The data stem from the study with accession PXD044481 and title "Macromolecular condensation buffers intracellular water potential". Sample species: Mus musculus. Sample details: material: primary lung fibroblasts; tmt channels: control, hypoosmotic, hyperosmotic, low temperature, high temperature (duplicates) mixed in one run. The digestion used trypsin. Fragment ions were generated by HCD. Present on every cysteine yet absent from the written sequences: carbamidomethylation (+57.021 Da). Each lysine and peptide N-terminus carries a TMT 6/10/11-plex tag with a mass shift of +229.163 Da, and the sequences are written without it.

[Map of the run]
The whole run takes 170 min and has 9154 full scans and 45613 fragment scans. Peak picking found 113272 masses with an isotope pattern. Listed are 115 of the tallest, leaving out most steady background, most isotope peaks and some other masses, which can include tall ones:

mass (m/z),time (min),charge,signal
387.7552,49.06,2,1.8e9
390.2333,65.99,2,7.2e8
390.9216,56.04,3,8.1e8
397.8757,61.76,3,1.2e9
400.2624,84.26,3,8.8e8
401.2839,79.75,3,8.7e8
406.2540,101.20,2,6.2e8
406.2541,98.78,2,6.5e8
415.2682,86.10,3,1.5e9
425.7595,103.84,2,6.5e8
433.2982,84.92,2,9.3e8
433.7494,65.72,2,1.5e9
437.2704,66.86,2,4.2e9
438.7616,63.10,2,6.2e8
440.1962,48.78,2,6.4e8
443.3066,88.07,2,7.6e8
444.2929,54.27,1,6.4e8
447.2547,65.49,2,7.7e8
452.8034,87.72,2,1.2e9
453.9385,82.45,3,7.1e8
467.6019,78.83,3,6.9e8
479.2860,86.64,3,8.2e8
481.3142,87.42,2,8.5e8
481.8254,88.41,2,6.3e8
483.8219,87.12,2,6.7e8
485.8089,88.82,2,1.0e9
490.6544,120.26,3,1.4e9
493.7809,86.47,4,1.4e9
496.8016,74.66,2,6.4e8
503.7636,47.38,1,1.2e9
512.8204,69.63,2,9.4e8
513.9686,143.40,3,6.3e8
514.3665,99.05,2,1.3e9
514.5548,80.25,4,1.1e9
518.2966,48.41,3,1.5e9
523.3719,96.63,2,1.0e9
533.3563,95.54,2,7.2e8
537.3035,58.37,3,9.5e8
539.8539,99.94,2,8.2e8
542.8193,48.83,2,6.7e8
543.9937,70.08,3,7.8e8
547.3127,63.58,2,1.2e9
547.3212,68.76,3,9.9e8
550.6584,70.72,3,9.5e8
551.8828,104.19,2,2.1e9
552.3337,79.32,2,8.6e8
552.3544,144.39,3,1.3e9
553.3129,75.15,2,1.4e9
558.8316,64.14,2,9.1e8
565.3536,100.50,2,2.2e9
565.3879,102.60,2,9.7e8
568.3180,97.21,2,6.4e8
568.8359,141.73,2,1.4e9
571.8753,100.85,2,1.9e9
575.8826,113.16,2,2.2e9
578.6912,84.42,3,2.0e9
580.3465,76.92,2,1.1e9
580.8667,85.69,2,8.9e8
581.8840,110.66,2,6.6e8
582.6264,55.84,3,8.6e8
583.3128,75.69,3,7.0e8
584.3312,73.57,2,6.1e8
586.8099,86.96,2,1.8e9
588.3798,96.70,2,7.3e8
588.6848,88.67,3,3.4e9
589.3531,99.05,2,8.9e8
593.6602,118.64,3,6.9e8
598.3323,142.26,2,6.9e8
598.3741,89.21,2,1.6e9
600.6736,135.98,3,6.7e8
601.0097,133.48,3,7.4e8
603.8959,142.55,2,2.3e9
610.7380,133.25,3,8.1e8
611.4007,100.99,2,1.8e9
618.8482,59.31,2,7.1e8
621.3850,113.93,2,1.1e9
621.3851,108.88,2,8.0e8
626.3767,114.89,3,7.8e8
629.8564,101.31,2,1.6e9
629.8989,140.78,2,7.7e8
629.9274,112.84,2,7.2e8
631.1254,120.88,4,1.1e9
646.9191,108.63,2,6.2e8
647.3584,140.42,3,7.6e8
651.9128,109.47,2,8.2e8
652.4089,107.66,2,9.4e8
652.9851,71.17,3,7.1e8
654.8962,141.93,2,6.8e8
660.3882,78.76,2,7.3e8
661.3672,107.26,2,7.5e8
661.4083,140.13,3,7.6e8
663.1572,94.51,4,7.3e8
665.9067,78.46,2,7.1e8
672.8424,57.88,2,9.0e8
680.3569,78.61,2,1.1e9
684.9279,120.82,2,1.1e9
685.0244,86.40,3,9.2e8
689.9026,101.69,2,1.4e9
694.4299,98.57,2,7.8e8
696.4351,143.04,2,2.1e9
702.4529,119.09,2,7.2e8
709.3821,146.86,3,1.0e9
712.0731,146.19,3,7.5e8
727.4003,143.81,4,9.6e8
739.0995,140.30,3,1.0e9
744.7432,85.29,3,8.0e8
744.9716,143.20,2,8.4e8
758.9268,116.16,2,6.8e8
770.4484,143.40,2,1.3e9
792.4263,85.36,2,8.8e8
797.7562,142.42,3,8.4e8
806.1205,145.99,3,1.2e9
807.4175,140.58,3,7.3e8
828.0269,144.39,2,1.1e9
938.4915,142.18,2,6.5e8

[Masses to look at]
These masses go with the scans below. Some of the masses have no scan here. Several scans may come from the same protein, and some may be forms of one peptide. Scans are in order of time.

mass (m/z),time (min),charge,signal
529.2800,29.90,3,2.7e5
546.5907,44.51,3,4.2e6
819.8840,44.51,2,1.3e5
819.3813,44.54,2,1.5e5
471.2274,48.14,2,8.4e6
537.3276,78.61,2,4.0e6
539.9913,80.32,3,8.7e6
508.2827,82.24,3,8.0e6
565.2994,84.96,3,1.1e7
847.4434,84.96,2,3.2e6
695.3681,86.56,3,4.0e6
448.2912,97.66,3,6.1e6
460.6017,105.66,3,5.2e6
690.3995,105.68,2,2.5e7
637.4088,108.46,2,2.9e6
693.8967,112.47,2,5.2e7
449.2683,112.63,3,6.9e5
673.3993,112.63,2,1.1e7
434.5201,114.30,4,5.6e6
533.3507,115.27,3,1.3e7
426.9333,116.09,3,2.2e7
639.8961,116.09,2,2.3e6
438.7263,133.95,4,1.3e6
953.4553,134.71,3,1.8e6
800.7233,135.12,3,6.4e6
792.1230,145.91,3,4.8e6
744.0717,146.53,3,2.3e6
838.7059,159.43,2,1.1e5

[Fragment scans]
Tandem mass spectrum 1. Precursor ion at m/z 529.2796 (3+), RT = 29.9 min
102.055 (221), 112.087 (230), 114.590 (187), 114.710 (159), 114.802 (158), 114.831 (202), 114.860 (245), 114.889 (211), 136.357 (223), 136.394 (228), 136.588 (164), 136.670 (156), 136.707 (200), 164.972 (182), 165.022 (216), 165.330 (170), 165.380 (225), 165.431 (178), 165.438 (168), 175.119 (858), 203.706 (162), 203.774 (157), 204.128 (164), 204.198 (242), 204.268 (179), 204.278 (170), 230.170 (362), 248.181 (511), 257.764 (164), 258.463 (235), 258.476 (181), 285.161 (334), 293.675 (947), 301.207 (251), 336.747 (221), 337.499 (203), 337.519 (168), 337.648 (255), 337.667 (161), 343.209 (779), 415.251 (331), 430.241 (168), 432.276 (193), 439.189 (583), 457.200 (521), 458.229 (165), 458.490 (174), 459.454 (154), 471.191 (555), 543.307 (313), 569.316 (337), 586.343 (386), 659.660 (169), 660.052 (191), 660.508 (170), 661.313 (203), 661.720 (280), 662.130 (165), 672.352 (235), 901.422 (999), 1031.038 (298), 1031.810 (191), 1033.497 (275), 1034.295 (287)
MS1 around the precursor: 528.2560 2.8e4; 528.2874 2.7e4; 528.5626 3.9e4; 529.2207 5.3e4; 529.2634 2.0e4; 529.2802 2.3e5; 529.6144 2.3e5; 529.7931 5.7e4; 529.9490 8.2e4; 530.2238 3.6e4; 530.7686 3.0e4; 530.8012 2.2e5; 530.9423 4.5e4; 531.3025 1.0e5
What each peak is: 175.119 is y1, 586.343 is y5, 293.675 is y5^2, 343.209 is y6^2, 301.207 is b1, 415.251 is b2, 543.307 is b3, 672.352 is b4, 901.422 is b7, 569.316 is y5-NH3, 285.161 is y5-NH3^2, 102.055 is immonium E, 112.087 is immonium R-NH3, 230.170 is whole tag
Sequence: ANQEGGDVPGTRR
Probability correct: 0.99
From: Low density lipoprotein receptor adapter protein 1 (Ldlrap1, Q8C142)

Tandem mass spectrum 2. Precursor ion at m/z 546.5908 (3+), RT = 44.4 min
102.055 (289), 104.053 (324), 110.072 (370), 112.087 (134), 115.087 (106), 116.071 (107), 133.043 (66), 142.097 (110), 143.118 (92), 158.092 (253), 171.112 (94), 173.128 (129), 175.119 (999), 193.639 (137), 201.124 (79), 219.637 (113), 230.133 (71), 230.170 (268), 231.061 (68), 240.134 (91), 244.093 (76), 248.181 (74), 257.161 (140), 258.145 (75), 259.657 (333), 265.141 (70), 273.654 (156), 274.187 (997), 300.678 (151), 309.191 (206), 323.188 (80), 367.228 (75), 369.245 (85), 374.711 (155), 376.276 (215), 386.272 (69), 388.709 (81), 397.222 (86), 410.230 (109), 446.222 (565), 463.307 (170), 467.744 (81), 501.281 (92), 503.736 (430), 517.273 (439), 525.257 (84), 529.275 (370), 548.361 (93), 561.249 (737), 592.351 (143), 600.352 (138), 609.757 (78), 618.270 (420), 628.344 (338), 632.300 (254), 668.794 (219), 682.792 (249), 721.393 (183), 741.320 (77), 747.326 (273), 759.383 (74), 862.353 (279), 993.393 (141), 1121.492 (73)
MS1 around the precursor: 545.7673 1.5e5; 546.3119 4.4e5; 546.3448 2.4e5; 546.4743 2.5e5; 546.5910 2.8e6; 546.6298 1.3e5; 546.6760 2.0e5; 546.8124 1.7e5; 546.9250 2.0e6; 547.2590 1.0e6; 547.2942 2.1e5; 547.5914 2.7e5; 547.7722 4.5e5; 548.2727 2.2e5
What each peak is: 175.119 is y1, 274.187 is y2, 517.273 is y4, 632.300 is y5, 747.326 is y6, 862.353 is y7, 993.393 is y8, 386.272 is b1, 193.639 is b1^2, 273.654 is b2^2, 323.188 is b3^2, 388.709 is b4^2, 446.222 is b5^2, 503.736 is b6^2, 1121.492 is b7, 561.249 is b7^2, 618.270 is b8^2, 682.792 is b9^2, 158.092 is y1-NH3, 257.161 is y2-NH3, 529.275 is b2-NH3, 265.141 is b2-NH3^2, 628.344 is b3-NH3, 759.383 is b4-NH3, 609.757 is b8-NH3^2, 231.061 is int DD, 244.093 is int NE, 102.055 is immonium E, 104.053 is immonium M, 112.087 is immonium R-NH3, 133.043 is immonium C(cam), 230.170 is whole tag
Sequence: RCVMDDDNEVR
Probability correct: 0.99
From: Coatomer subunit gamma-1 (Copg1, Q9QZE5)

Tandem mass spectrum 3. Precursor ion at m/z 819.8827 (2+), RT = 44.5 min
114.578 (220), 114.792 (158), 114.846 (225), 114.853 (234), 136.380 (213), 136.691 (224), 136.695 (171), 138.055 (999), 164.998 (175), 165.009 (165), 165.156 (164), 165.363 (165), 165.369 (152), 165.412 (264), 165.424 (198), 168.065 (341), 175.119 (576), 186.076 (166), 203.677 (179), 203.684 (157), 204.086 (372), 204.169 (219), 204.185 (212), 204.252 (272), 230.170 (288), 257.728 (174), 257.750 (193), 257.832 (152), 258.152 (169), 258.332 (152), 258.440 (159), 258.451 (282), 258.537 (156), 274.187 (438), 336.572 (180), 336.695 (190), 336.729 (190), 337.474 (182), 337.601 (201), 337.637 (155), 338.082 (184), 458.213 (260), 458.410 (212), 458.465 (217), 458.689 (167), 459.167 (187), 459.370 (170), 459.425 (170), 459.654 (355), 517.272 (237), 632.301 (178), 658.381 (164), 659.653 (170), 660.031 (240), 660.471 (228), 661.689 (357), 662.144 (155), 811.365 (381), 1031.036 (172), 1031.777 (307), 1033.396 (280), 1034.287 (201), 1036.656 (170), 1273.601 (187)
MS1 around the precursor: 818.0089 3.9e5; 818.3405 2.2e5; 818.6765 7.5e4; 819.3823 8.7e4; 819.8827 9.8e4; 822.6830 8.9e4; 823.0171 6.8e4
What each peak is: 175.119 is y1, 274.187 is y2, 517.272 is y4, 632.301 is y5, 230.170 is whole tag
Sequence: RCVMDDDNEVR at M+1
Probability correct: 0.40
From: Coatomer subunit gamma-1 (Copg1, Q9QZE5), if the peptide is right

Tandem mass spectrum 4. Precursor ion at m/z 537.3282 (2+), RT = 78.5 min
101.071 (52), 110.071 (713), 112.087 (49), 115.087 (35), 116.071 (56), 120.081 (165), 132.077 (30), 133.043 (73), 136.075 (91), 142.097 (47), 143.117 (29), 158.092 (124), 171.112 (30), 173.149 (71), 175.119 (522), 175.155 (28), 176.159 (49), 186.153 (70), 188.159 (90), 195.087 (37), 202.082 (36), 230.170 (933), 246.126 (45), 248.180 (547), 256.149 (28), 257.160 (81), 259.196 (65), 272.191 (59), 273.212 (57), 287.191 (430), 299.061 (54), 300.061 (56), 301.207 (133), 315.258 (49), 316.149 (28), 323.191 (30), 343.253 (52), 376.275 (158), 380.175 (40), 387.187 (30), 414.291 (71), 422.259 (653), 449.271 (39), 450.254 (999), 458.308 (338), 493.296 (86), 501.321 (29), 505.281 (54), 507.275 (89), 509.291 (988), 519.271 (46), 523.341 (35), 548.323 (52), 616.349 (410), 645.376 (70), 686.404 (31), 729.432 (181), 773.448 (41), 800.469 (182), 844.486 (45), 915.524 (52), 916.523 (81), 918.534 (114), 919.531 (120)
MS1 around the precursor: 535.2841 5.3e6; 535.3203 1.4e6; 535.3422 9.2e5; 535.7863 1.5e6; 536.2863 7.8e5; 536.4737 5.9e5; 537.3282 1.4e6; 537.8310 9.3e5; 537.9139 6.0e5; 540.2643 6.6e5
What each peak is: 175.119 is y1, 458.308 is y4, 773.448 is y7, 301.207 is b1, 414.291 is b2, 501.321 is b3, 616.349 is b4, 729.432 is b5, 800.469 is b6, 158.092 is y1-NH3, 257.160 is y2-NH3, 273.212 is a1, 316.149 is int ISD, 387.187 is int SDLA, 112.087 is immonium R-NH3, 230.170 is whole tag
Sequence: AISDLAVR
Probability correct: 0.99
From: Microtubule-associated serine/threonine-protein kinase 2 (Mast2, Q60592)

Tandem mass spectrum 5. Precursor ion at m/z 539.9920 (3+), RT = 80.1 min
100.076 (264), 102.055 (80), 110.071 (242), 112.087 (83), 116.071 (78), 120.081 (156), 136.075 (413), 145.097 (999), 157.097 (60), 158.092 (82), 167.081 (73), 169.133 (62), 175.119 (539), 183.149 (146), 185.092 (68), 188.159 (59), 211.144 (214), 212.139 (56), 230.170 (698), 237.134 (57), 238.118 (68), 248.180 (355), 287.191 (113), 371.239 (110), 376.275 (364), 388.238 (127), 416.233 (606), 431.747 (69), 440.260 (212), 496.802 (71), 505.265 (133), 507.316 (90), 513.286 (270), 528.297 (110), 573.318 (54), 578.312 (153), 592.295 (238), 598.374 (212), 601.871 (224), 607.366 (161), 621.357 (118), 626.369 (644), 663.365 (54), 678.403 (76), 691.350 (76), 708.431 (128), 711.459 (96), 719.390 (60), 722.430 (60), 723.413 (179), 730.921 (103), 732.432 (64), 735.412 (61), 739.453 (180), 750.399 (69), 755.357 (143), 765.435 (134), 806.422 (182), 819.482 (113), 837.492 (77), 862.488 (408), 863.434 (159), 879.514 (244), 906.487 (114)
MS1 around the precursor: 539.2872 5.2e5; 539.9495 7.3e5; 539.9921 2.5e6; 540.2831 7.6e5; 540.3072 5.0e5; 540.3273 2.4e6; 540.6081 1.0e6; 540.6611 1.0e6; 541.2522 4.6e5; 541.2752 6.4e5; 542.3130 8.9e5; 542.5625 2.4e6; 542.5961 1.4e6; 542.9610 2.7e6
What each peak is: 175.119 is y1, 371.239 is y3, 879.514 is y8, 440.260 is y8^2, 496.802 is y9^2, 601.871 is y11^2, 287.191 is b1, 416.233 is b2, 513.286 is b3, 626.369 is b4, 739.453 is b5, 722.430 is b12^2, 158.092 is y1-NH3, 607.366 is y5-NH3, 678.403 is y6-NH3, 765.435 is y7-NH3, 862.488 is y8-NH3, 431.747 is y8-NH3^2, 388.238 is a2, 598.374 is a4, 711.459 is a5, 102.055 is immonium E, 112.087 is immonium R-NH3, 230.170 is whole tag
Sequence: GEPLLPSAPRPVR
Probability correct: 0.99
From: ADAMTS-like protein 4 (Adamtsl4, Q80T21)

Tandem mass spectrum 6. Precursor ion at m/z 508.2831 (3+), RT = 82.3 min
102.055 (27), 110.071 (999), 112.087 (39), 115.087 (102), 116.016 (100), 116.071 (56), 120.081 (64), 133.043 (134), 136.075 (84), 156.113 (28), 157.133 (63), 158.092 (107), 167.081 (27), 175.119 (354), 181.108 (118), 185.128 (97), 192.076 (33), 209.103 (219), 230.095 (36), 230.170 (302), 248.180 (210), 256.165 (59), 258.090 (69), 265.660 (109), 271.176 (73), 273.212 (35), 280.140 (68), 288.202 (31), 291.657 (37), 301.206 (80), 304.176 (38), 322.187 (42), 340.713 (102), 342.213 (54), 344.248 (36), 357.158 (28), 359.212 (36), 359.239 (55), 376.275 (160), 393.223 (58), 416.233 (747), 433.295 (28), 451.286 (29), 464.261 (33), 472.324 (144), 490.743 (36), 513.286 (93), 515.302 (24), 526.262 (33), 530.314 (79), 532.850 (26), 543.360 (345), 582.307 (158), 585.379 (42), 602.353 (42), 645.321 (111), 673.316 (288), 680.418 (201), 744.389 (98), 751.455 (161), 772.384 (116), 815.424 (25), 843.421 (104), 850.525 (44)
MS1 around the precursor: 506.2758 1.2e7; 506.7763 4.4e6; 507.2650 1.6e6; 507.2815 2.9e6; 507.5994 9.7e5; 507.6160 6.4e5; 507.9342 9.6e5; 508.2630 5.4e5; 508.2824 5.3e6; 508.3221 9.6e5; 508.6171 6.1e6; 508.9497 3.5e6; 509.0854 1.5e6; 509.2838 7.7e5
What each peak is: 175.119 is y1, 288.202 is y2, 359.239 is y3, 472.324 is y4, 543.360 is y5, 680.418 is y6, 340.713 is y6^2, 751.455 is y7, 850.525 is y8, 301.206 is b1, 416.233 is b2, 513.286 is b3, 673.316 is b4, 772.384 is b5, 843.421 is b6, 490.743 is b7^2, 526.262 is b8^2, 158.092 is y1-NH3, 271.176 is y2-NH3, 342.213 is y3-NH3, 273.212 is a1, 645.321 is a4, 744.389 is a5, 815.424 is a6, 157.133 is int AL-CO, 181.108 is int AH-CO, 185.128 is int AL, 209.103 is int AH, 230.095 is int PC-CO, 256.165 is int ALA, 258.090 is int PC, 280.140 is int AHA, 322.187 is int HAL, 357.158 is int PCV, 393.223 is int AHAL, 110.071 is immonium H, 112.087 is immonium R-NH3, 133.043 is immonium C(cam), 230.170 is whole tag
Sequence: ADPCVAHALALR
Probability correct: 0.99
From: Leukocyte receptor cluster member 8 homolog (Leng8, Q8CBY3)

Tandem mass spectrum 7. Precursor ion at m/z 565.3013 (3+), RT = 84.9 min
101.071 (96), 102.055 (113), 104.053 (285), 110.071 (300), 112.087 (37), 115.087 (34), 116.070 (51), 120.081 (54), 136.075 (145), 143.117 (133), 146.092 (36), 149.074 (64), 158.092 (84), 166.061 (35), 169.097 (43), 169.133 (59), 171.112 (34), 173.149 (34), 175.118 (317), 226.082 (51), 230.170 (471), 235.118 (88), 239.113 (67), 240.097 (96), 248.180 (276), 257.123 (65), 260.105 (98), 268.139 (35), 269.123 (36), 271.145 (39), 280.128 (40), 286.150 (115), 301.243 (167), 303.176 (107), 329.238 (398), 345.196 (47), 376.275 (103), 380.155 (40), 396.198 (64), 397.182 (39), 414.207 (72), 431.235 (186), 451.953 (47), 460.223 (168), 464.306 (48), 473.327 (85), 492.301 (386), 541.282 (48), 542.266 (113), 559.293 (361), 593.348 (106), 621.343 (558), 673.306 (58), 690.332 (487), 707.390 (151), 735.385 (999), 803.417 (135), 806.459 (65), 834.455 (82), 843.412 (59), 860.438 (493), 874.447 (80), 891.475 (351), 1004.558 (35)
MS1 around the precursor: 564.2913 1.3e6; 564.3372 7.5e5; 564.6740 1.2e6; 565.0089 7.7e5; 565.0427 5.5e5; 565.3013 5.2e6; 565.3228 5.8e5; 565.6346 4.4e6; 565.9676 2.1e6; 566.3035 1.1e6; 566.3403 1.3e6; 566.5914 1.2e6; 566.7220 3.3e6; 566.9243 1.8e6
What each peak is: 175.118 is y1, 303.176 is y2, 431.235 is y3, 559.293 is y4, 690.332 is y5, 803.417 is y6, 860.438 is y7, 329.238 is b1, 492.301 is b2, 621.343 is b3, 735.385 is b4, 834.455 is b5, 891.475 is b6, 1004.558 is b7, 158.092 is y1-NH3, 286.150 is y2-NH3, 414.207 is y3-NH3, 541.282 is y4-H2O, 542.266 is y4-NH3, 673.306 is y5-NH3, 843.412 is y7-NH3, 874.447 is b6-NH3, 301.243 is a1, 464.306 is a2, 593.348 is a3, 707.390 is a4, 806.459 is a5, 143.117 is int GL-CO, 171.112 is int GL, 257.123 is int QQ, 260.105 is int MQ, 101.071 is immonium Q, 102.055 is immonium E, 104.053 is immonium M, 112.087 is immonium R-NH3, 136.075 is immonium Y, 230.170 is whole tag
Sequence: VYENVGLMQQQR
Probability correct: 0.99
From: Tyrosine-protein phosphatase non-receptor type 11 (Ptpn11, P35235)

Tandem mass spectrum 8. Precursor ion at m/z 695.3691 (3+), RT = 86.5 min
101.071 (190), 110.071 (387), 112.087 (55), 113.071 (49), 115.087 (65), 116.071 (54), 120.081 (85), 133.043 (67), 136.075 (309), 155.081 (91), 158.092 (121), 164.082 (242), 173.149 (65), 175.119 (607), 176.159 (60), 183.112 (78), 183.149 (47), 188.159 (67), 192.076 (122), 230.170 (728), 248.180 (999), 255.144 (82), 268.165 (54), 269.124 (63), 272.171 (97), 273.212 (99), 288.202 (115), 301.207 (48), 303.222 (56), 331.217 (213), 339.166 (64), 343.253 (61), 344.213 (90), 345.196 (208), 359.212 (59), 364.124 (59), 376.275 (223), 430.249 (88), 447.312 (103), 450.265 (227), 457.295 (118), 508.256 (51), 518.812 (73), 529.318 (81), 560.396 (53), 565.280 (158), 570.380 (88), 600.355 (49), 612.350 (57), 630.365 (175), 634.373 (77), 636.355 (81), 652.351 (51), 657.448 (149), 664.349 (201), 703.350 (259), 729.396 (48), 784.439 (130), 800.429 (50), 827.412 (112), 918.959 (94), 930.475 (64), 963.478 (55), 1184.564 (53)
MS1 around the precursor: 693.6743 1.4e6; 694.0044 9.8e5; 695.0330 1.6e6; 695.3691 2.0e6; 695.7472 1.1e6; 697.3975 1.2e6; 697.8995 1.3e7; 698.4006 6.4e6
What each peak is: 175.119 is y1, 272.171 is y2, 703.350 is y6, 930.475 is y8, 331.217 is b1, 529.318 is b3, 630.365 is b4, 784.439 is b6, 158.092 is y1-NH3, 255.144 is y2-NH3, 612.350 is b4-H2O, 303.222 is a1, 268.165 is int PGL, 269.124 is int PNG, 112.087 is immonium R-NH3, 136.075 is immonium Y, 230.170 is whole tag
Sequence: TPTTPGLGAQ[Deamidated]NLPNGYPR
Probability correct: 0.70
Alternatives: TPTTPGLGAQN[Deamidated]LPNGYPR - 0.10; TPTTPGLGAQNLPNGYPR at M+1 - 0.10
A deamidated peptide is hard to tell from a heavier isotope of the unmodified one.
From: Fibroblast growth factor receptor substrate 2 (Frs2, Q8C180)

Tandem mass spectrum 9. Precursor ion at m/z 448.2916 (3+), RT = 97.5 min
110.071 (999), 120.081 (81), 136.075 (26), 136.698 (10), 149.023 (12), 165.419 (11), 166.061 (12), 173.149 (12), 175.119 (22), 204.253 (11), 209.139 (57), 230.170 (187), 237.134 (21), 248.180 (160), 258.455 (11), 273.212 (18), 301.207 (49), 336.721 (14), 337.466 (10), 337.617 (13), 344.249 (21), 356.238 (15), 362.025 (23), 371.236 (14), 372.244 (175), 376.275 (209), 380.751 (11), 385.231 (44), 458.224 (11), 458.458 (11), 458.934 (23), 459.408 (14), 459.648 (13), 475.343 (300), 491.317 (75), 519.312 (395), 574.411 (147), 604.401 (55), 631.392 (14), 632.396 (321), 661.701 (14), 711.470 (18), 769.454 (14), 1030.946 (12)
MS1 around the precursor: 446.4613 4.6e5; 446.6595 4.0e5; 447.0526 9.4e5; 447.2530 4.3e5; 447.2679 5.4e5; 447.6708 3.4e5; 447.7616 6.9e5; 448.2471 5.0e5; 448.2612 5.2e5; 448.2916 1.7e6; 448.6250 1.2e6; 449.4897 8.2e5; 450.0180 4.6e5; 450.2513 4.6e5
What each peak is: 376.275 is y1, 475.343 is y2, 574.411 is y3, 711.470 is y4, 356.238 is y4^2, 301.207 is b1, 372.244 is b2, 519.312 is b3, 632.396 is b4, 769.454 is b5, 385.231 is b5^2, 273.212 is a1, 344.249 is a2, 491.317 is a3, 604.401 is a4, 209.139 is int HV-CO, 237.134 is int HV, 110.071 is immonium H, 120.081 is immonium F, 230.170 is whole tag
Sequence: AAFLHVVK
Probability correct: 0.99
From: Calmodulin-regulated spectrin-associated protein 1 (Camsap1, A2AHC3)

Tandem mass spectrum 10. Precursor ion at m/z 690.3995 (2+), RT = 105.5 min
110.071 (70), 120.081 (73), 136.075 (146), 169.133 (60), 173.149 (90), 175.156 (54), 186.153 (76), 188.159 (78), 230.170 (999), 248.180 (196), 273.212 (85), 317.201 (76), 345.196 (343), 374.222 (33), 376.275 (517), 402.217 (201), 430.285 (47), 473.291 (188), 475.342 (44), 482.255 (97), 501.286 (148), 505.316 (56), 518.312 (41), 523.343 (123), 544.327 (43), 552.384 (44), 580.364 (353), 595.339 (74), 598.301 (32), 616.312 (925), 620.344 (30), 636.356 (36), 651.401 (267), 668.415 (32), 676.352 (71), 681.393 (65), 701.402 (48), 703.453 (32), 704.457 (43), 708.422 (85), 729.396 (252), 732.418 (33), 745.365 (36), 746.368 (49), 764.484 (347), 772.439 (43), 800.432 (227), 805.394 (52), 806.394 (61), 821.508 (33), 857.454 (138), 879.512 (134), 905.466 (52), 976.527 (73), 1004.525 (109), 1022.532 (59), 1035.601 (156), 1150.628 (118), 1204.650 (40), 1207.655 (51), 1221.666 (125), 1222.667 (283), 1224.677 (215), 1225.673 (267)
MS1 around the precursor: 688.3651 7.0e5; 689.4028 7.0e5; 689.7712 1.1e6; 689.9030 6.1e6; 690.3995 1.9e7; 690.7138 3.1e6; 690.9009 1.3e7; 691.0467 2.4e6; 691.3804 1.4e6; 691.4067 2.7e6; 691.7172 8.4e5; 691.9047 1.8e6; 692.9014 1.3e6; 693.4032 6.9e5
What each peak is: 376.275 is y1, 523.343 is y2, 580.364 is y3, 651.401 is y4, 764.484 is y5, 879.512 is y6, 1035.601 is y8, 345.196 is b1, 402.217 is b2, 501.286 is b3, 616.312 is b4, 729.396 is b5, 800.432 is b6, 857.454 is b7, 1004.525 is b8, 598.301 is b4-H2O, 317.201 is a1, 374.222 is a2, 473.291 is a3, 701.402 is a5, 772.439 is a6, 976.527 is a8, 681.393 is prec-H2O^2, 120.081 is immonium F, 230.170 is whole tag
Sequence: DGVDLAGFK
Probability correct: 0.99
From: Collagen alpha-1(XIV) chain (Col14a1, Q80X19)
Probable co-eluting peptide: DHLLIPVSNSEMEK (3+, m/z 690.71): 482.255 is b2, 505.316 is y2, 595.339 is b3, 636.356 is y3, 708.422 is b4, 821.508 is b5

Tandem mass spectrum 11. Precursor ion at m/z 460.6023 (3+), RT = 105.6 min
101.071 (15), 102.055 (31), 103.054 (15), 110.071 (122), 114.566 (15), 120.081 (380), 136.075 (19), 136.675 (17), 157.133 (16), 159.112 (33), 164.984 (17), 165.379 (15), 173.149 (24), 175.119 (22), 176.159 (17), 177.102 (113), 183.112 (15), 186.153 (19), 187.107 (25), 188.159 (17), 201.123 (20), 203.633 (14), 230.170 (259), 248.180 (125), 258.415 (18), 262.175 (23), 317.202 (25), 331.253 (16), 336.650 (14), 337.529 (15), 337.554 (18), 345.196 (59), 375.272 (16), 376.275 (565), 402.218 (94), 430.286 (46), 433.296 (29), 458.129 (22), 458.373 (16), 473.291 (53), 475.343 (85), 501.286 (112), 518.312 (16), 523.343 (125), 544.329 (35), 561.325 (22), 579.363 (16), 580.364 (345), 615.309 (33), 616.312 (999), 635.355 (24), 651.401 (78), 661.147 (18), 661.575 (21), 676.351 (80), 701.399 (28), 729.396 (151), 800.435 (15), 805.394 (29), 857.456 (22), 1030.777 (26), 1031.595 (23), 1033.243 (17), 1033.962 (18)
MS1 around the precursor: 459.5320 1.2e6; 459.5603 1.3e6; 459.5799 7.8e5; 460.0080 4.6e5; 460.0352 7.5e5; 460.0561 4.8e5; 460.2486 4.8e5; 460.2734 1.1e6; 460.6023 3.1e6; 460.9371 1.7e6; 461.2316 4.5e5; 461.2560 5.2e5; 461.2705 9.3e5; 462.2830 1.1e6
The same neutral mass as scan 10, in a different charge state and at about the same time. The peaks in common include that scan's b4, b5, b6, b7, y1, y2, y3 and y4.
What each peak is: 376.275 is y1, 523.343 is y2, 262.175 is y2^2, 580.364 is y3, 651.401 is y4, 345.196 is b1, 402.218 is b2, 501.286 is b3, 616.312 is b4, 729.396 is b5, 800.435 is b6, 857.456 is b7, 317.202 is a1, 473.291 is a3, 701.399 is a5, 120.081 is immonium F, 230.170 is whole tag
Sequence: DGVDLAGFK
Probability correct: 0.99
From: Collagen alpha-1(XIV) chain (Col14a1, Q80X19)

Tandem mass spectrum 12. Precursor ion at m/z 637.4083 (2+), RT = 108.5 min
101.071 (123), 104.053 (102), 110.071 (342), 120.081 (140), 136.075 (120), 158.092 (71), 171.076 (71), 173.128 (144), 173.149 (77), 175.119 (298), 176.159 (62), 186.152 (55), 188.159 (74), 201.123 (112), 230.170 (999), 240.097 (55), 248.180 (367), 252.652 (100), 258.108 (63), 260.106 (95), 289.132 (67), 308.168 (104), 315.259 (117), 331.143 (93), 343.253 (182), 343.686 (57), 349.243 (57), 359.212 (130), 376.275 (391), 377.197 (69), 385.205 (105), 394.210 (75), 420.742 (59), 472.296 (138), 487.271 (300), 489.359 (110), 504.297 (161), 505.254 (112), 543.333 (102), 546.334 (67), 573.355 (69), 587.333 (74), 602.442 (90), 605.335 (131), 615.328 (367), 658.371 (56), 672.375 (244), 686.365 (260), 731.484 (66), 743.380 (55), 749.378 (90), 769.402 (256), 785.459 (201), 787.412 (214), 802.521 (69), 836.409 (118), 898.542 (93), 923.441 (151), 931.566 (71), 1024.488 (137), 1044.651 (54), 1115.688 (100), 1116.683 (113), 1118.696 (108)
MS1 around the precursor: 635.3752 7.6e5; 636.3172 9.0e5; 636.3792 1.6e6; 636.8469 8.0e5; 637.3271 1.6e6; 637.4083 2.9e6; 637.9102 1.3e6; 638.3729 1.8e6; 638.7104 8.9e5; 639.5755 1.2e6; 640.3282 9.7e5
What each peak is: 376.275 is y1, 489.359 is y2, 602.442 is y3, 731.484 is y4, 802.521 is y5, 931.566 is y6, 343.253 is b1, 472.296 is b2, 543.333 is b3, 672.375 is b4, 785.459 is b5, 898.542 is b6, 315.259 is a1, 230.170 is whole tag
Sequence: LEAELIK
Probability correct: 0.99
From: Prolyl 3-hydroxylase 2 (P3h2, Q8CG71)

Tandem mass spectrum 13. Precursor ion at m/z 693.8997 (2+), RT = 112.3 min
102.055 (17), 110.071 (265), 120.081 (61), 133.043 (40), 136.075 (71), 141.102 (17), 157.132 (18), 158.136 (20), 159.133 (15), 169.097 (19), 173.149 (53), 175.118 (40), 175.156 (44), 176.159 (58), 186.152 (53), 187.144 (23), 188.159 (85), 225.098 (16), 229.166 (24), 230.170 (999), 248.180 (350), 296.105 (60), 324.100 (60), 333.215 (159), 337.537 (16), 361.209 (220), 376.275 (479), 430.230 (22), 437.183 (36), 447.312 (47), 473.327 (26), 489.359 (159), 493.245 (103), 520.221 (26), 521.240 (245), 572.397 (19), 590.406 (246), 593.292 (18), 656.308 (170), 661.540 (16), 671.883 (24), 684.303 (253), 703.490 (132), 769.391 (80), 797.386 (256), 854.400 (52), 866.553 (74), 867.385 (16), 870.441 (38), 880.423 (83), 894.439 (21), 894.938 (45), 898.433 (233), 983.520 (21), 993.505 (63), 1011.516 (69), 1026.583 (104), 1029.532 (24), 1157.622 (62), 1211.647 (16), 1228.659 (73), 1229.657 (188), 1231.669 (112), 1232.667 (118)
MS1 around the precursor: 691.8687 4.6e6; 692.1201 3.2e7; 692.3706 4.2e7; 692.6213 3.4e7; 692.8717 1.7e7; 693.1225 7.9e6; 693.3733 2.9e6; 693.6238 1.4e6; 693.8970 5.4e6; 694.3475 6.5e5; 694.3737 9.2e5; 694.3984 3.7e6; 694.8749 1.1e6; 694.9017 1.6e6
What each peak is: 376.275 is y1, 489.359 is y2, 590.406 is y3, 703.490 is y4, 866.553 is y5, 1026.583 is y6, 361.209 is b1, 521.240 is b2, 684.303 is b3, 797.386 is b4, 898.433 is b5, 1011.516 is b6, 572.397 is y3-H2O, 880.423 is b5-H2O, 993.505 is b6-H2O, 333.215 is a1, 493.245 is a2, 656.308 is a3, 769.391 is a4, 870.441 is a5, 983.520 is a6, 296.105 is int CY-CO, 324.100 is int CY, 437.183 is int CYL, 133.043 is immonium C(cam), 136.075 is immonium Y, 230.170 is whole tag
Sequence: MCYLTIK
Probability correct: 0.99
From: Coatomer subunit gamma-1 (Copg1, Q9QZE5) (or a close relative)

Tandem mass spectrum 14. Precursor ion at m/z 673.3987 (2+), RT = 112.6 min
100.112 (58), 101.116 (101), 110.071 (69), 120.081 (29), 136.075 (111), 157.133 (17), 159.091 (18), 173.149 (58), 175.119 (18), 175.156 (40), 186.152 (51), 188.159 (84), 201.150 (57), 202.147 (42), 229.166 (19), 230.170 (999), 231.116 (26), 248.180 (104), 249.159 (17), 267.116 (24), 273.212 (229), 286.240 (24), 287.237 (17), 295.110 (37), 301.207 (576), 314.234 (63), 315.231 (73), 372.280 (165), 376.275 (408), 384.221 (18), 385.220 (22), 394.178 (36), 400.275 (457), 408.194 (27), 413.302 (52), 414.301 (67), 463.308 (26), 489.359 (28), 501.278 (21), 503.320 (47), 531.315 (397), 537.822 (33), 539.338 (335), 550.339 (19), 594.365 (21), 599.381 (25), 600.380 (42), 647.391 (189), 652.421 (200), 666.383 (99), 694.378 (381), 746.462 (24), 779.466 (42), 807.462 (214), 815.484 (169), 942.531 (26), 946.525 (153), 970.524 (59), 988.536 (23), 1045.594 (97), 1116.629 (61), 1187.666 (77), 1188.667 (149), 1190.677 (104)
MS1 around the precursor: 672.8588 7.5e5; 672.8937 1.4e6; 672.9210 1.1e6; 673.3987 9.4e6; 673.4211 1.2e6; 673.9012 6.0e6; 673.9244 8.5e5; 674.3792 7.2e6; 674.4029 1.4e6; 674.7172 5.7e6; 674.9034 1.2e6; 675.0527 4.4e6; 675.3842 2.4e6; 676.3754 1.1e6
What each peak is: 376.275 is y1, 539.338 is y2, 652.421 is y3, 815.484 is y4, 946.525 is y5, 1045.594 is y6, 301.207 is b1, 400.275 is b2, 531.315 is b3, 694.378 is b4, 807.462 is b5, 970.524 is b6, 273.212 is a1, 372.280 is a2, 503.320 is a3, 666.383 is a4, 779.466 is a5, 942.531 is a6, 231.116 is int VM, 267.116 is int MY-CO, 295.110 is int MY, 394.178 is int VMY, 408.194 is int MYL, 136.075 is immonium Y, 230.170 is whole tag
Sequence: AVMYLYK
Probability correct: 0.99
From: Protein IWS1 homolog (Iws1, Q8C1D8)

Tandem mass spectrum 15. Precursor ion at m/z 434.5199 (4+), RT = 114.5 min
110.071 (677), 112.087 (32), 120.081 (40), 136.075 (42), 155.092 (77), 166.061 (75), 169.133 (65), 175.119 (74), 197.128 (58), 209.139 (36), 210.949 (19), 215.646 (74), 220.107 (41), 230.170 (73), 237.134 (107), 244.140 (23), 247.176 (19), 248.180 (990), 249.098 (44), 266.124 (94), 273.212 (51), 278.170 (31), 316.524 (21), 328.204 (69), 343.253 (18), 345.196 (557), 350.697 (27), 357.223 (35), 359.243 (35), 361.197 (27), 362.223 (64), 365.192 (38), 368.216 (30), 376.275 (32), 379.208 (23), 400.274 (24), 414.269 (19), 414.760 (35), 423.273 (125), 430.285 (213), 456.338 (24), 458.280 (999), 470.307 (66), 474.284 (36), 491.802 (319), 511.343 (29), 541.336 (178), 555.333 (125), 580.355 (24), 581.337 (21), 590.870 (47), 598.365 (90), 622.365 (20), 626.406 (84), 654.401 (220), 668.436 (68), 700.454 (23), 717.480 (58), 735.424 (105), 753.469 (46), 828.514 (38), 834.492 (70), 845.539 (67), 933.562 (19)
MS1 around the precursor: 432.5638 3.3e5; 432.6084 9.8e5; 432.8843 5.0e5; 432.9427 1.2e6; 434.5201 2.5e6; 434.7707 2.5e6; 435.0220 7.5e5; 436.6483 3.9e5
What each peak is: 376.275 is y1, 717.480 is y4, 359.243 is y4^2, 345.196 is b1, 700.454 is y4-NH3, 230.170 is whole tag
Sequence: DQTKSIVEK
Probability correct: 0.80
From: Reticulon-3 (Rtn3, Q9ES97), if the peptide is right

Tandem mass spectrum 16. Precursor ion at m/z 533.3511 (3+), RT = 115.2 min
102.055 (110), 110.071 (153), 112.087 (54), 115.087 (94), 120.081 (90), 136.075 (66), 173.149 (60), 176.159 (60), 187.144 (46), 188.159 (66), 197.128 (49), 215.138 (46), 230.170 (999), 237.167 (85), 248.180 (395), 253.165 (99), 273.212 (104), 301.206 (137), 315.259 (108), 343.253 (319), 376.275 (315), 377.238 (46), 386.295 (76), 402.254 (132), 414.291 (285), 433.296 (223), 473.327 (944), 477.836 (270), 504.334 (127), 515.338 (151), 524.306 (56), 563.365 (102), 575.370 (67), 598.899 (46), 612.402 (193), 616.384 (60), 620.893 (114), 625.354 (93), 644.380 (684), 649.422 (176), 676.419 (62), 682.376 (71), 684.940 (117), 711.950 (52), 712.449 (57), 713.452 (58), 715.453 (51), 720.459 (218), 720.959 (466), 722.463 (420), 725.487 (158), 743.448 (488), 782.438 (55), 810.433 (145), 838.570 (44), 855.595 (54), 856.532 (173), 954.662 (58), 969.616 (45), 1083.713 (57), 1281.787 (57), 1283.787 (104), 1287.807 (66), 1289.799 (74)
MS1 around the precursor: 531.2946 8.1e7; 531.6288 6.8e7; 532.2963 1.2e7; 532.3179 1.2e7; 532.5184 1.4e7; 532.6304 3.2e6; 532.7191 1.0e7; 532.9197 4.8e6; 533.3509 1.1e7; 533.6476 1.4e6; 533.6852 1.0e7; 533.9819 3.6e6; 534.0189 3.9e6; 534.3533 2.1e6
What each peak is: 376.275 is y1, 473.327 is y2, 237.167 is y2^2, 855.595 is y5, 954.662 is y6, 477.836 is y6^2, 1083.713 is y7, 598.899 is y8^2, 649.422 is y9^2, 301.206 is b1, 402.254 is b2, 515.338 is b3, 644.380 is b4, 743.448 is b5, 856.532 is b6, 969.616 is b7, 563.365 is b8^2, 612.402 is y3-NH3, 725.487 is y4-NH3, 838.570 is y5-NH3, 273.212 is a1, 616.384 is a4, 715.453 is a5, 187.144 is int TL-CO, 197.128 is int TL-H2O, 215.138 is int TL, 102.055 is immonium E, 112.087 is immonium R-NH3, 230.170 is whole tag
Sequence: ATLEVILRPK
Probability correct: 0.99
From: Exosome complex component RRP46 (Exosc5, Q9CRA8)
Probable co-eluting peptide: FFTGQITAAGK (3+, m/z 533.65): 433.296 is y2, 504.334 is y3, 524.306 is b2, 575.370 is y4, 625.354 is b3, 676.419 is y5, 682.376 is b4, 810.433 is b5

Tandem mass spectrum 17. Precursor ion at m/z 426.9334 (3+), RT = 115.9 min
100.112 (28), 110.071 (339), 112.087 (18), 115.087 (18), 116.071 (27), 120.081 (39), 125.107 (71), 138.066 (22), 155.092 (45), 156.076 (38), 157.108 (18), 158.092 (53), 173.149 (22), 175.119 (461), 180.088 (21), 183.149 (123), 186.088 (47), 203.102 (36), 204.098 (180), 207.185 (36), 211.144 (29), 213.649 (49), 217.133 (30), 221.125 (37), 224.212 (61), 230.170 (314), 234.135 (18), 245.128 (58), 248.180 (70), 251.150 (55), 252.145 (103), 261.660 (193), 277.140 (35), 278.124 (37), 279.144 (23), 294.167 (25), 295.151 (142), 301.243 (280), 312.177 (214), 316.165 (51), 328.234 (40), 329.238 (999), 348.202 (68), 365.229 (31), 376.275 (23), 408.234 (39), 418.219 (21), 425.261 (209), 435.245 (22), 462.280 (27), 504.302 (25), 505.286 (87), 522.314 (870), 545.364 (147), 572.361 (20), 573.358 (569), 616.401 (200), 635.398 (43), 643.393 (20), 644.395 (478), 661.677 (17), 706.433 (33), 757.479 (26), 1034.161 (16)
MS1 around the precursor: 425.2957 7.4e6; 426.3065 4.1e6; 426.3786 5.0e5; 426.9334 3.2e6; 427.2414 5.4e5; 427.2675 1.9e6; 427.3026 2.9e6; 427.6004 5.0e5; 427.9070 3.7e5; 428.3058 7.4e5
What each peak is: 175.119 is y1, 312.177 is y2, 425.261 is y3, 522.314 is y4, 261.660 is y4^2, 635.398 is y5, 706.433 is y6, 329.238 is b1, 573.358 is b3, 644.395 is b4, 757.479 is b5, 157.108 is y1-H2O, 158.092 is y1-NH3, 294.167 is y2-H2O, 295.151 is y2-NH3, 408.234 is y3-NH3, 504.302 is y4-H2O, 505.286 is y4-NH3, 301.243 is a1, 545.364 is a3, 616.401 is a4, 183.149 is int LP-CO, 211.144 is int LP, 217.133 is int PF-CO, 245.128 is int PF, 251.150 is int LH, 316.165 is int PFA, 348.202 is int PLH, 110.071 is immonium H, 112.087 is immonium R-NH3, 120.081 is immonium F, 230.170 is whole tag
Sequence: VPFALPLHR
Probability correct: 0.99
From: ADAMTS-like protein 4 (Adamtsl4, Q80T21)

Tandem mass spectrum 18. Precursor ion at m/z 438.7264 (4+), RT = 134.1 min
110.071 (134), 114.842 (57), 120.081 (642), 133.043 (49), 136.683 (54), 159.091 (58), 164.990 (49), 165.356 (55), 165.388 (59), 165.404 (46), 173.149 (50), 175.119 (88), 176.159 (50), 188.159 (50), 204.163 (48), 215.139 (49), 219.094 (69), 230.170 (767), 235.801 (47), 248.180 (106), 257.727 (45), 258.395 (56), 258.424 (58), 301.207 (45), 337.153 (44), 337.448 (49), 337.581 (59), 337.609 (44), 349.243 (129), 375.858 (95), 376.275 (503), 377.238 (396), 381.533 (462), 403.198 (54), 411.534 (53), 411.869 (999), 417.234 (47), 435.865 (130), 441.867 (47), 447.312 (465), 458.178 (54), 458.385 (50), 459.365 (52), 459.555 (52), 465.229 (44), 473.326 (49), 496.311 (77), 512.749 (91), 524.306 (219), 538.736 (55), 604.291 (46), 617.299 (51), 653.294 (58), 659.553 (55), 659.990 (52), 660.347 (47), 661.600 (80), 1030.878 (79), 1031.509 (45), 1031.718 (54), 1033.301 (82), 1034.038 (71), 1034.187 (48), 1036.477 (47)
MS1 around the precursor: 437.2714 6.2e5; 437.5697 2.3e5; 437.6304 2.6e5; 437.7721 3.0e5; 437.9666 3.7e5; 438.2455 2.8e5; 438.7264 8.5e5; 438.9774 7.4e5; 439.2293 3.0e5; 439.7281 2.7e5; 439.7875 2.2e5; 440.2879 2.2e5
What each peak is: -
Sequence: unidentified

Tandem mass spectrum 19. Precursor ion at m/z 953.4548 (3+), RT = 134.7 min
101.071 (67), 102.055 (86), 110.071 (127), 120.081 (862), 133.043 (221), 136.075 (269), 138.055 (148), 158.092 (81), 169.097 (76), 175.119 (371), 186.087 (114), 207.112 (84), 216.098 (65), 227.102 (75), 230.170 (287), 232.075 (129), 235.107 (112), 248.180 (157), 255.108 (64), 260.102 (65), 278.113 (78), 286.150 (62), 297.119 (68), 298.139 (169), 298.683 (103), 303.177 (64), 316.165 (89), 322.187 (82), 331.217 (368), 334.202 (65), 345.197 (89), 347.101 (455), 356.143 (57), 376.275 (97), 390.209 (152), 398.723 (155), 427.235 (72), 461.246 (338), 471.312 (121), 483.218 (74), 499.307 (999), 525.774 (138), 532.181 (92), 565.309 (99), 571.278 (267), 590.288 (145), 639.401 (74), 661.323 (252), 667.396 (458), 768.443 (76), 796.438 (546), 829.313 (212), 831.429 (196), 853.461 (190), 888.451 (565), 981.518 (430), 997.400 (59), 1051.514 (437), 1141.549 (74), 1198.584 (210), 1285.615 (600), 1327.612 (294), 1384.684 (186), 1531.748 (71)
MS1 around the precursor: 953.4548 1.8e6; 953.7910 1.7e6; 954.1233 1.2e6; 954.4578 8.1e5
What each peak is: 175.119 is y1, 303.177 is y2, 390.209 is y3, 461.246 is y4, 590.288 is y5, 661.323 is y6, 831.429 is y8, 888.451 is y9, 1051.514 is y10, 1198.584 is y11, 1285.615 is y12, 1384.684 is y13, 1531.748 is y14, 331.217 is b1, 499.307 is b3, 667.396 is b5, 796.438 is b6, 853.461 is b7, 981.518 is b8, 1141.549 is b9, 1327.612 is b11, 158.092 is y1-NH3, 286.150 is y2-NH3, 471.312 is a3, 639.401 is a5, 768.443 is a6, 169.097 is int PA, 186.087 is int GQ, 207.112 is int SF-CO, 216.098 is int SQ, 232.075 is int CA, 235.107 is int SF, 278.113 is int YGG, 298.139 is int PAE, 347.101 is int CAD, 483.218 is int PAEGQ, 101.071 is immonium Q, 102.055 is immonium E, 120.081 is immonium F, 133.043 is immonium C(cam), 136.075 is immonium Y, 230.170 is whole tag
Sequence: TPAPAEGQCADFVSFYGGLAEASQR
Probability correct: 0.99
From: Malonyl-CoA decarboxylase, mitochondrial (Mlycd, Q99J39)

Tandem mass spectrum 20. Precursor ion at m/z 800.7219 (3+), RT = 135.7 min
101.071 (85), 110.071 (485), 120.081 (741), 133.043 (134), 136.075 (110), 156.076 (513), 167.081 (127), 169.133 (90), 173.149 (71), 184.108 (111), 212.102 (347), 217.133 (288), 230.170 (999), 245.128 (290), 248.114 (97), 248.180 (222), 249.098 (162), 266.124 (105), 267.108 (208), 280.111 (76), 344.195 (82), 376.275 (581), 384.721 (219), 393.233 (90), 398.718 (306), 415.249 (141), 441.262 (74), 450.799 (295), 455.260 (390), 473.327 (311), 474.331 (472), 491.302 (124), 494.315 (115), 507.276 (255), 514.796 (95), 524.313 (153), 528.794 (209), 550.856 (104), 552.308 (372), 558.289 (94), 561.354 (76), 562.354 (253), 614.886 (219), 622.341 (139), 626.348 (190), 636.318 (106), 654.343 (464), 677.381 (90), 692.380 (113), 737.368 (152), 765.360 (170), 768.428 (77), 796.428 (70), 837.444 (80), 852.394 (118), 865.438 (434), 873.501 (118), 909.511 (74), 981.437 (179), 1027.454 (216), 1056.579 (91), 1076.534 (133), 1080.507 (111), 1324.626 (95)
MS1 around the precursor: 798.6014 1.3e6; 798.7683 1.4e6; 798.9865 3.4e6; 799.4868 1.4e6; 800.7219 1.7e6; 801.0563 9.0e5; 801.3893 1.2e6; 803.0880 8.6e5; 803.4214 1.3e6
What each peak is: 376.275 is y1, 491.302 is y2, 622.341 is y3, 737.368 is y4, 852.394 is y5, 981.437 is y6, 1080.507 is y7, 1324.626 is y9, 393.233 is b1, 507.276 is b2, 654.343 is b3, 865.438 is b5, 1076.534 is b7, 626.348 is a3, 837.444 is a5, 344.195 is int PFV, 120.081 is immonium F, 136.075 is immonium Y, 230.170 is whole tag
Sequence: YNFPNPNPFVEDDMDK
Probability correct: 0.99
From: Eukaryotic translation initiation factor 3 subunit D (Eif3d, O70194)

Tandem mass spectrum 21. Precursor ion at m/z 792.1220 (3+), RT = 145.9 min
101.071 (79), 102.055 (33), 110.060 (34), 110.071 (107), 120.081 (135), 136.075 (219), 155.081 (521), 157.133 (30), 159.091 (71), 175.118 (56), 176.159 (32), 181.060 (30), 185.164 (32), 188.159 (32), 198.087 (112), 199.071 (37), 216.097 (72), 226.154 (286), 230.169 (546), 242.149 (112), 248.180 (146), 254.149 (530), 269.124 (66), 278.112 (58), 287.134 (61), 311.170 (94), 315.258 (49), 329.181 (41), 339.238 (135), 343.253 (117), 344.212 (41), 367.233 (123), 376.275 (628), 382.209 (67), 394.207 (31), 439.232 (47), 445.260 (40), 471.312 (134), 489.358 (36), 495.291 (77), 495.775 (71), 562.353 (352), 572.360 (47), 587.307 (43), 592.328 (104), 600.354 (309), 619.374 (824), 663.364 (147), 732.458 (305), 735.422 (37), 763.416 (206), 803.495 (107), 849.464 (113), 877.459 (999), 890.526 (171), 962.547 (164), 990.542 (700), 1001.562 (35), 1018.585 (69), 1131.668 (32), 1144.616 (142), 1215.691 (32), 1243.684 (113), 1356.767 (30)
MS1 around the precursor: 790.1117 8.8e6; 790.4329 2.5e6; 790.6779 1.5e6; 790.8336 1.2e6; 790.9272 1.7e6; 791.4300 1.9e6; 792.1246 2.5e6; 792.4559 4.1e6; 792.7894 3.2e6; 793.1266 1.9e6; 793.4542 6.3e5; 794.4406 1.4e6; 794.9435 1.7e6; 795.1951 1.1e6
What each peak is: 376.275 is y1, 562.353 is y2, 619.374 is y3, 732.458 is y4, 803.495 is y5, 890.526 is y6, 1018.585 is y7, 1131.668 is y8, 343.253 is b1, 471.312 is b2, 600.354 is b3, 763.416 is b4, 877.459 is b5, 990.542 is b6, 1144.616 is b8, 1243.684 is b9, 1356.767 is b10, 1001.562 is y7-NH3, 315.258 is a1, 572.360 is a3, 735.422 is a4, 849.464 is a5, 962.547 is a6, 1215.691 is a9, 155.081 is int PG, 198.087 is int QS-H2O, 216.097 is int QS, 242.149 is int IQ, 254.149 is int PGV, 269.124 is int QSA-H2O, 278.112 is int YN, 287.134 is int QSA, 311.170 is int IQS-H2O, 329.181 is int IQS, 367.233 is int IPGV, 382.209 is int NIPG, 495.291 is int PGVIQ, 101.071 is immonium Q, 102.055 is immonium E, 136.075 is immonium Y, 159.091 is immonium W, 230.169 is whole tag
Sequence: LQEYNIPGVIQSAIGWK
Probability correct: 0.99
From: Phosphatidate cytidylyltransferase 2 (Cds2, Q99L43)

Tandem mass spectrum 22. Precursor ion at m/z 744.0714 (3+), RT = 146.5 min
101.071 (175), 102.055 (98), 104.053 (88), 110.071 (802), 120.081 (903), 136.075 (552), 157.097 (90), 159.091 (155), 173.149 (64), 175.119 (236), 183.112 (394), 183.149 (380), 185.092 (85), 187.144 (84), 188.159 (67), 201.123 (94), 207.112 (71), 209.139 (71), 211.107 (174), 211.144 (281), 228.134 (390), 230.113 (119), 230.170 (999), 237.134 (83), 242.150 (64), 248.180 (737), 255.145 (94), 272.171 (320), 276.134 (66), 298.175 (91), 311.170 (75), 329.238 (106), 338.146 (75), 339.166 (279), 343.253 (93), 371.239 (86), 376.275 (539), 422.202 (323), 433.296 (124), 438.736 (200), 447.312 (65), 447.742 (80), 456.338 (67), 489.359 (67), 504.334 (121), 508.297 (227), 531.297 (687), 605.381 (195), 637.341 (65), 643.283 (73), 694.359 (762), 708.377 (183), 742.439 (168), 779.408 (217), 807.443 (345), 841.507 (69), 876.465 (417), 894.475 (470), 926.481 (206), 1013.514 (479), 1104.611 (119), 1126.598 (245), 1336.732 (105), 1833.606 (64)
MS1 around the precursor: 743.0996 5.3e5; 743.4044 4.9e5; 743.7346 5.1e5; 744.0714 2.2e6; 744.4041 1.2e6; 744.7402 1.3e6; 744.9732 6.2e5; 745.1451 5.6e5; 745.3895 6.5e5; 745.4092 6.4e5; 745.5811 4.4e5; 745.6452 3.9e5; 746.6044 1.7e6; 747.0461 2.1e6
What each peak is: 175.119 is y1, 272.171 is y2, 371.239 is y3, 508.297 is y4, 637.341 is y5, 708.377 is y6, 779.408 is y7, 926.481 is y8, 1013.514 is y9, 1126.598 is y10, 1336.732 is y12, 329.238 is b1, 531.297 is b3, 694.359 is b4, 807.443 is b5, 894.475 is b6, 1104.611 is b8, 255.145 is y2-NH3, 876.465 is b6-H2O, 157.097 is int SP-CO, 183.112 is int IS-H2O, 183.149 is int PL-CO, 185.092 is int SP, 201.123 is int IS, 209.139 is int HV-CO, 211.144 is int PL, 237.134 is int HV, 298.175 is int ISP, 338.146 is int AEH, 102.055 is immonium E, 110.071 is immonium H, 120.081 is immonium F, 136.075 is immonium Y, 230.170 is whole tag
Sequence: VSDYISPLLSFAAEHVPR
Probability correct: 0.99
From: Ectonucleoside triphosphate diphosphohydrolase 4 (Entpd4, Q9DBT4)

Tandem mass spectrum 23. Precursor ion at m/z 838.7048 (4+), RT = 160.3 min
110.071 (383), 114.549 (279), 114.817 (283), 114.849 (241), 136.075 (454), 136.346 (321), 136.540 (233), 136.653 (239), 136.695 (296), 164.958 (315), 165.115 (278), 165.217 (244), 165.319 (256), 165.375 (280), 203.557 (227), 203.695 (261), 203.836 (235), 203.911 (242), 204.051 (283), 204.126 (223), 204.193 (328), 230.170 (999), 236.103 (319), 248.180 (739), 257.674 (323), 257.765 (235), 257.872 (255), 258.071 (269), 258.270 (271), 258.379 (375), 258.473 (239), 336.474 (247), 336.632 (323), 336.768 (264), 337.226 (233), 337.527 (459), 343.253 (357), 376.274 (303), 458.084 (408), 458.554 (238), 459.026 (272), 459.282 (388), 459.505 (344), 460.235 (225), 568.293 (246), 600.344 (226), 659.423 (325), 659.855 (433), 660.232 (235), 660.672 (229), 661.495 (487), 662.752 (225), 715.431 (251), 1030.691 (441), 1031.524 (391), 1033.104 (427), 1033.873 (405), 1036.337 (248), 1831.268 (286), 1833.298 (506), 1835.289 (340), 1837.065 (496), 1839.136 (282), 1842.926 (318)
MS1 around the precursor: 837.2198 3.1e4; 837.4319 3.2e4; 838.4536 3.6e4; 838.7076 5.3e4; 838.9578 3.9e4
What each peak is: -
Sequence: none found

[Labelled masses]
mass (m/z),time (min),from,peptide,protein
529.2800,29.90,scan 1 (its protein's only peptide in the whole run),ANQEGGDVPGTRR,Ldlrap1 (rests on one peptide)
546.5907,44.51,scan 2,RCVMDDDNEVR,Copg1
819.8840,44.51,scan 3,RCVMDDDNEVR at M+1 (only a guess),"Copg1, if the peptide is right"
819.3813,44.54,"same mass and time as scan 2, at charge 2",RCVMDDDNEVR,Copg1
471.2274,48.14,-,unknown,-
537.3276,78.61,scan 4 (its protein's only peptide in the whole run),AISDLAVR,Mast2 (rests on one peptide)
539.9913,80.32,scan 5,GEPLLPSAPRPVR,Adamtsl4
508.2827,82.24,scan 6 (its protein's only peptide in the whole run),ADPCVAHALALR,Leng8 (rests on one peptide)
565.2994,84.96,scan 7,VYENVGLMQQQR,Ptpn11
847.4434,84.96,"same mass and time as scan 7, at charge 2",VYENVGLMQQQR,Ptpn11
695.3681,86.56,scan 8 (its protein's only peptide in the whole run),TPTTPGLGAQ[Deamidated]NLPNGYPR (uncertain),Frs2 (rests on one peptide)
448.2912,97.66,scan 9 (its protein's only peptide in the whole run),AAFLHVVK,Camsap1 (rests on one peptide)
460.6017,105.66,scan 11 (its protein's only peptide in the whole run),DGVDLAGFK,Col14a1 (rests on one peptide)
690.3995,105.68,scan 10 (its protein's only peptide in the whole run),DGVDLAGFK,Col14a1 (rests on one peptide)
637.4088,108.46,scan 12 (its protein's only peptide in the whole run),LEAELIK,P3h2 (rests on one peptide)
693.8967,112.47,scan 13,MCYLTIK,Copg1 (or a close relative)
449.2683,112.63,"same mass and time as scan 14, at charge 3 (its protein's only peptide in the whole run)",AVMYLYK,Iws1 (rests on one peptide)
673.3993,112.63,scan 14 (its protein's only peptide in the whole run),AVMYLYK,Iws1 (rests on one peptide)
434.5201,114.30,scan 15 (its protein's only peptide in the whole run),DQTKSIVEK (uncertain),"Rtn3, if the peptide is right (rests on one peptide)"
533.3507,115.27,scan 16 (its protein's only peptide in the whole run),ATLEVILRPK,Exosc5 (rests on one peptide)
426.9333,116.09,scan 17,VPFALPLHR,Adamtsl4
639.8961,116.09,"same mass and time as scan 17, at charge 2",VPFALPLHR,Adamtsl4
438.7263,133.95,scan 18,unknown,-
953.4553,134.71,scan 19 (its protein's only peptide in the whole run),TPAPAEGQCADFVSFYGGLAEASQR,Mlycd (rests on one peptide)
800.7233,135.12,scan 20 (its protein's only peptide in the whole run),YNFPNPNPFVEDDMDK,Eif3d (rests on one peptide)
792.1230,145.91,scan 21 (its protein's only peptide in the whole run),LQEYNIPGVIQSAIGWK,Cds2 (rests on one peptide)
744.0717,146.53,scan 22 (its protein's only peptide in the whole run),VSDYISPLLSFAAEHVPR,Entpd4 (rests on one peptide)
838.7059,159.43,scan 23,unknown,-

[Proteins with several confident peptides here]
- Scans 2 and 13: 2 peptides of Coatomer subunit gamma-1 (Copg1, Q9QZE5). These scans cover residues 87-93 and 515-525 of its 874 residues. 1 of the peptides could also come from a close relative. Scan 3 may belong here too.
- Scans 5 and 17: 2 peptides of ADAMTS-like protein 4 (Adamtsl4, Q80T21). These scans cover residues 156-164 and 589-601 of its 1036 residues.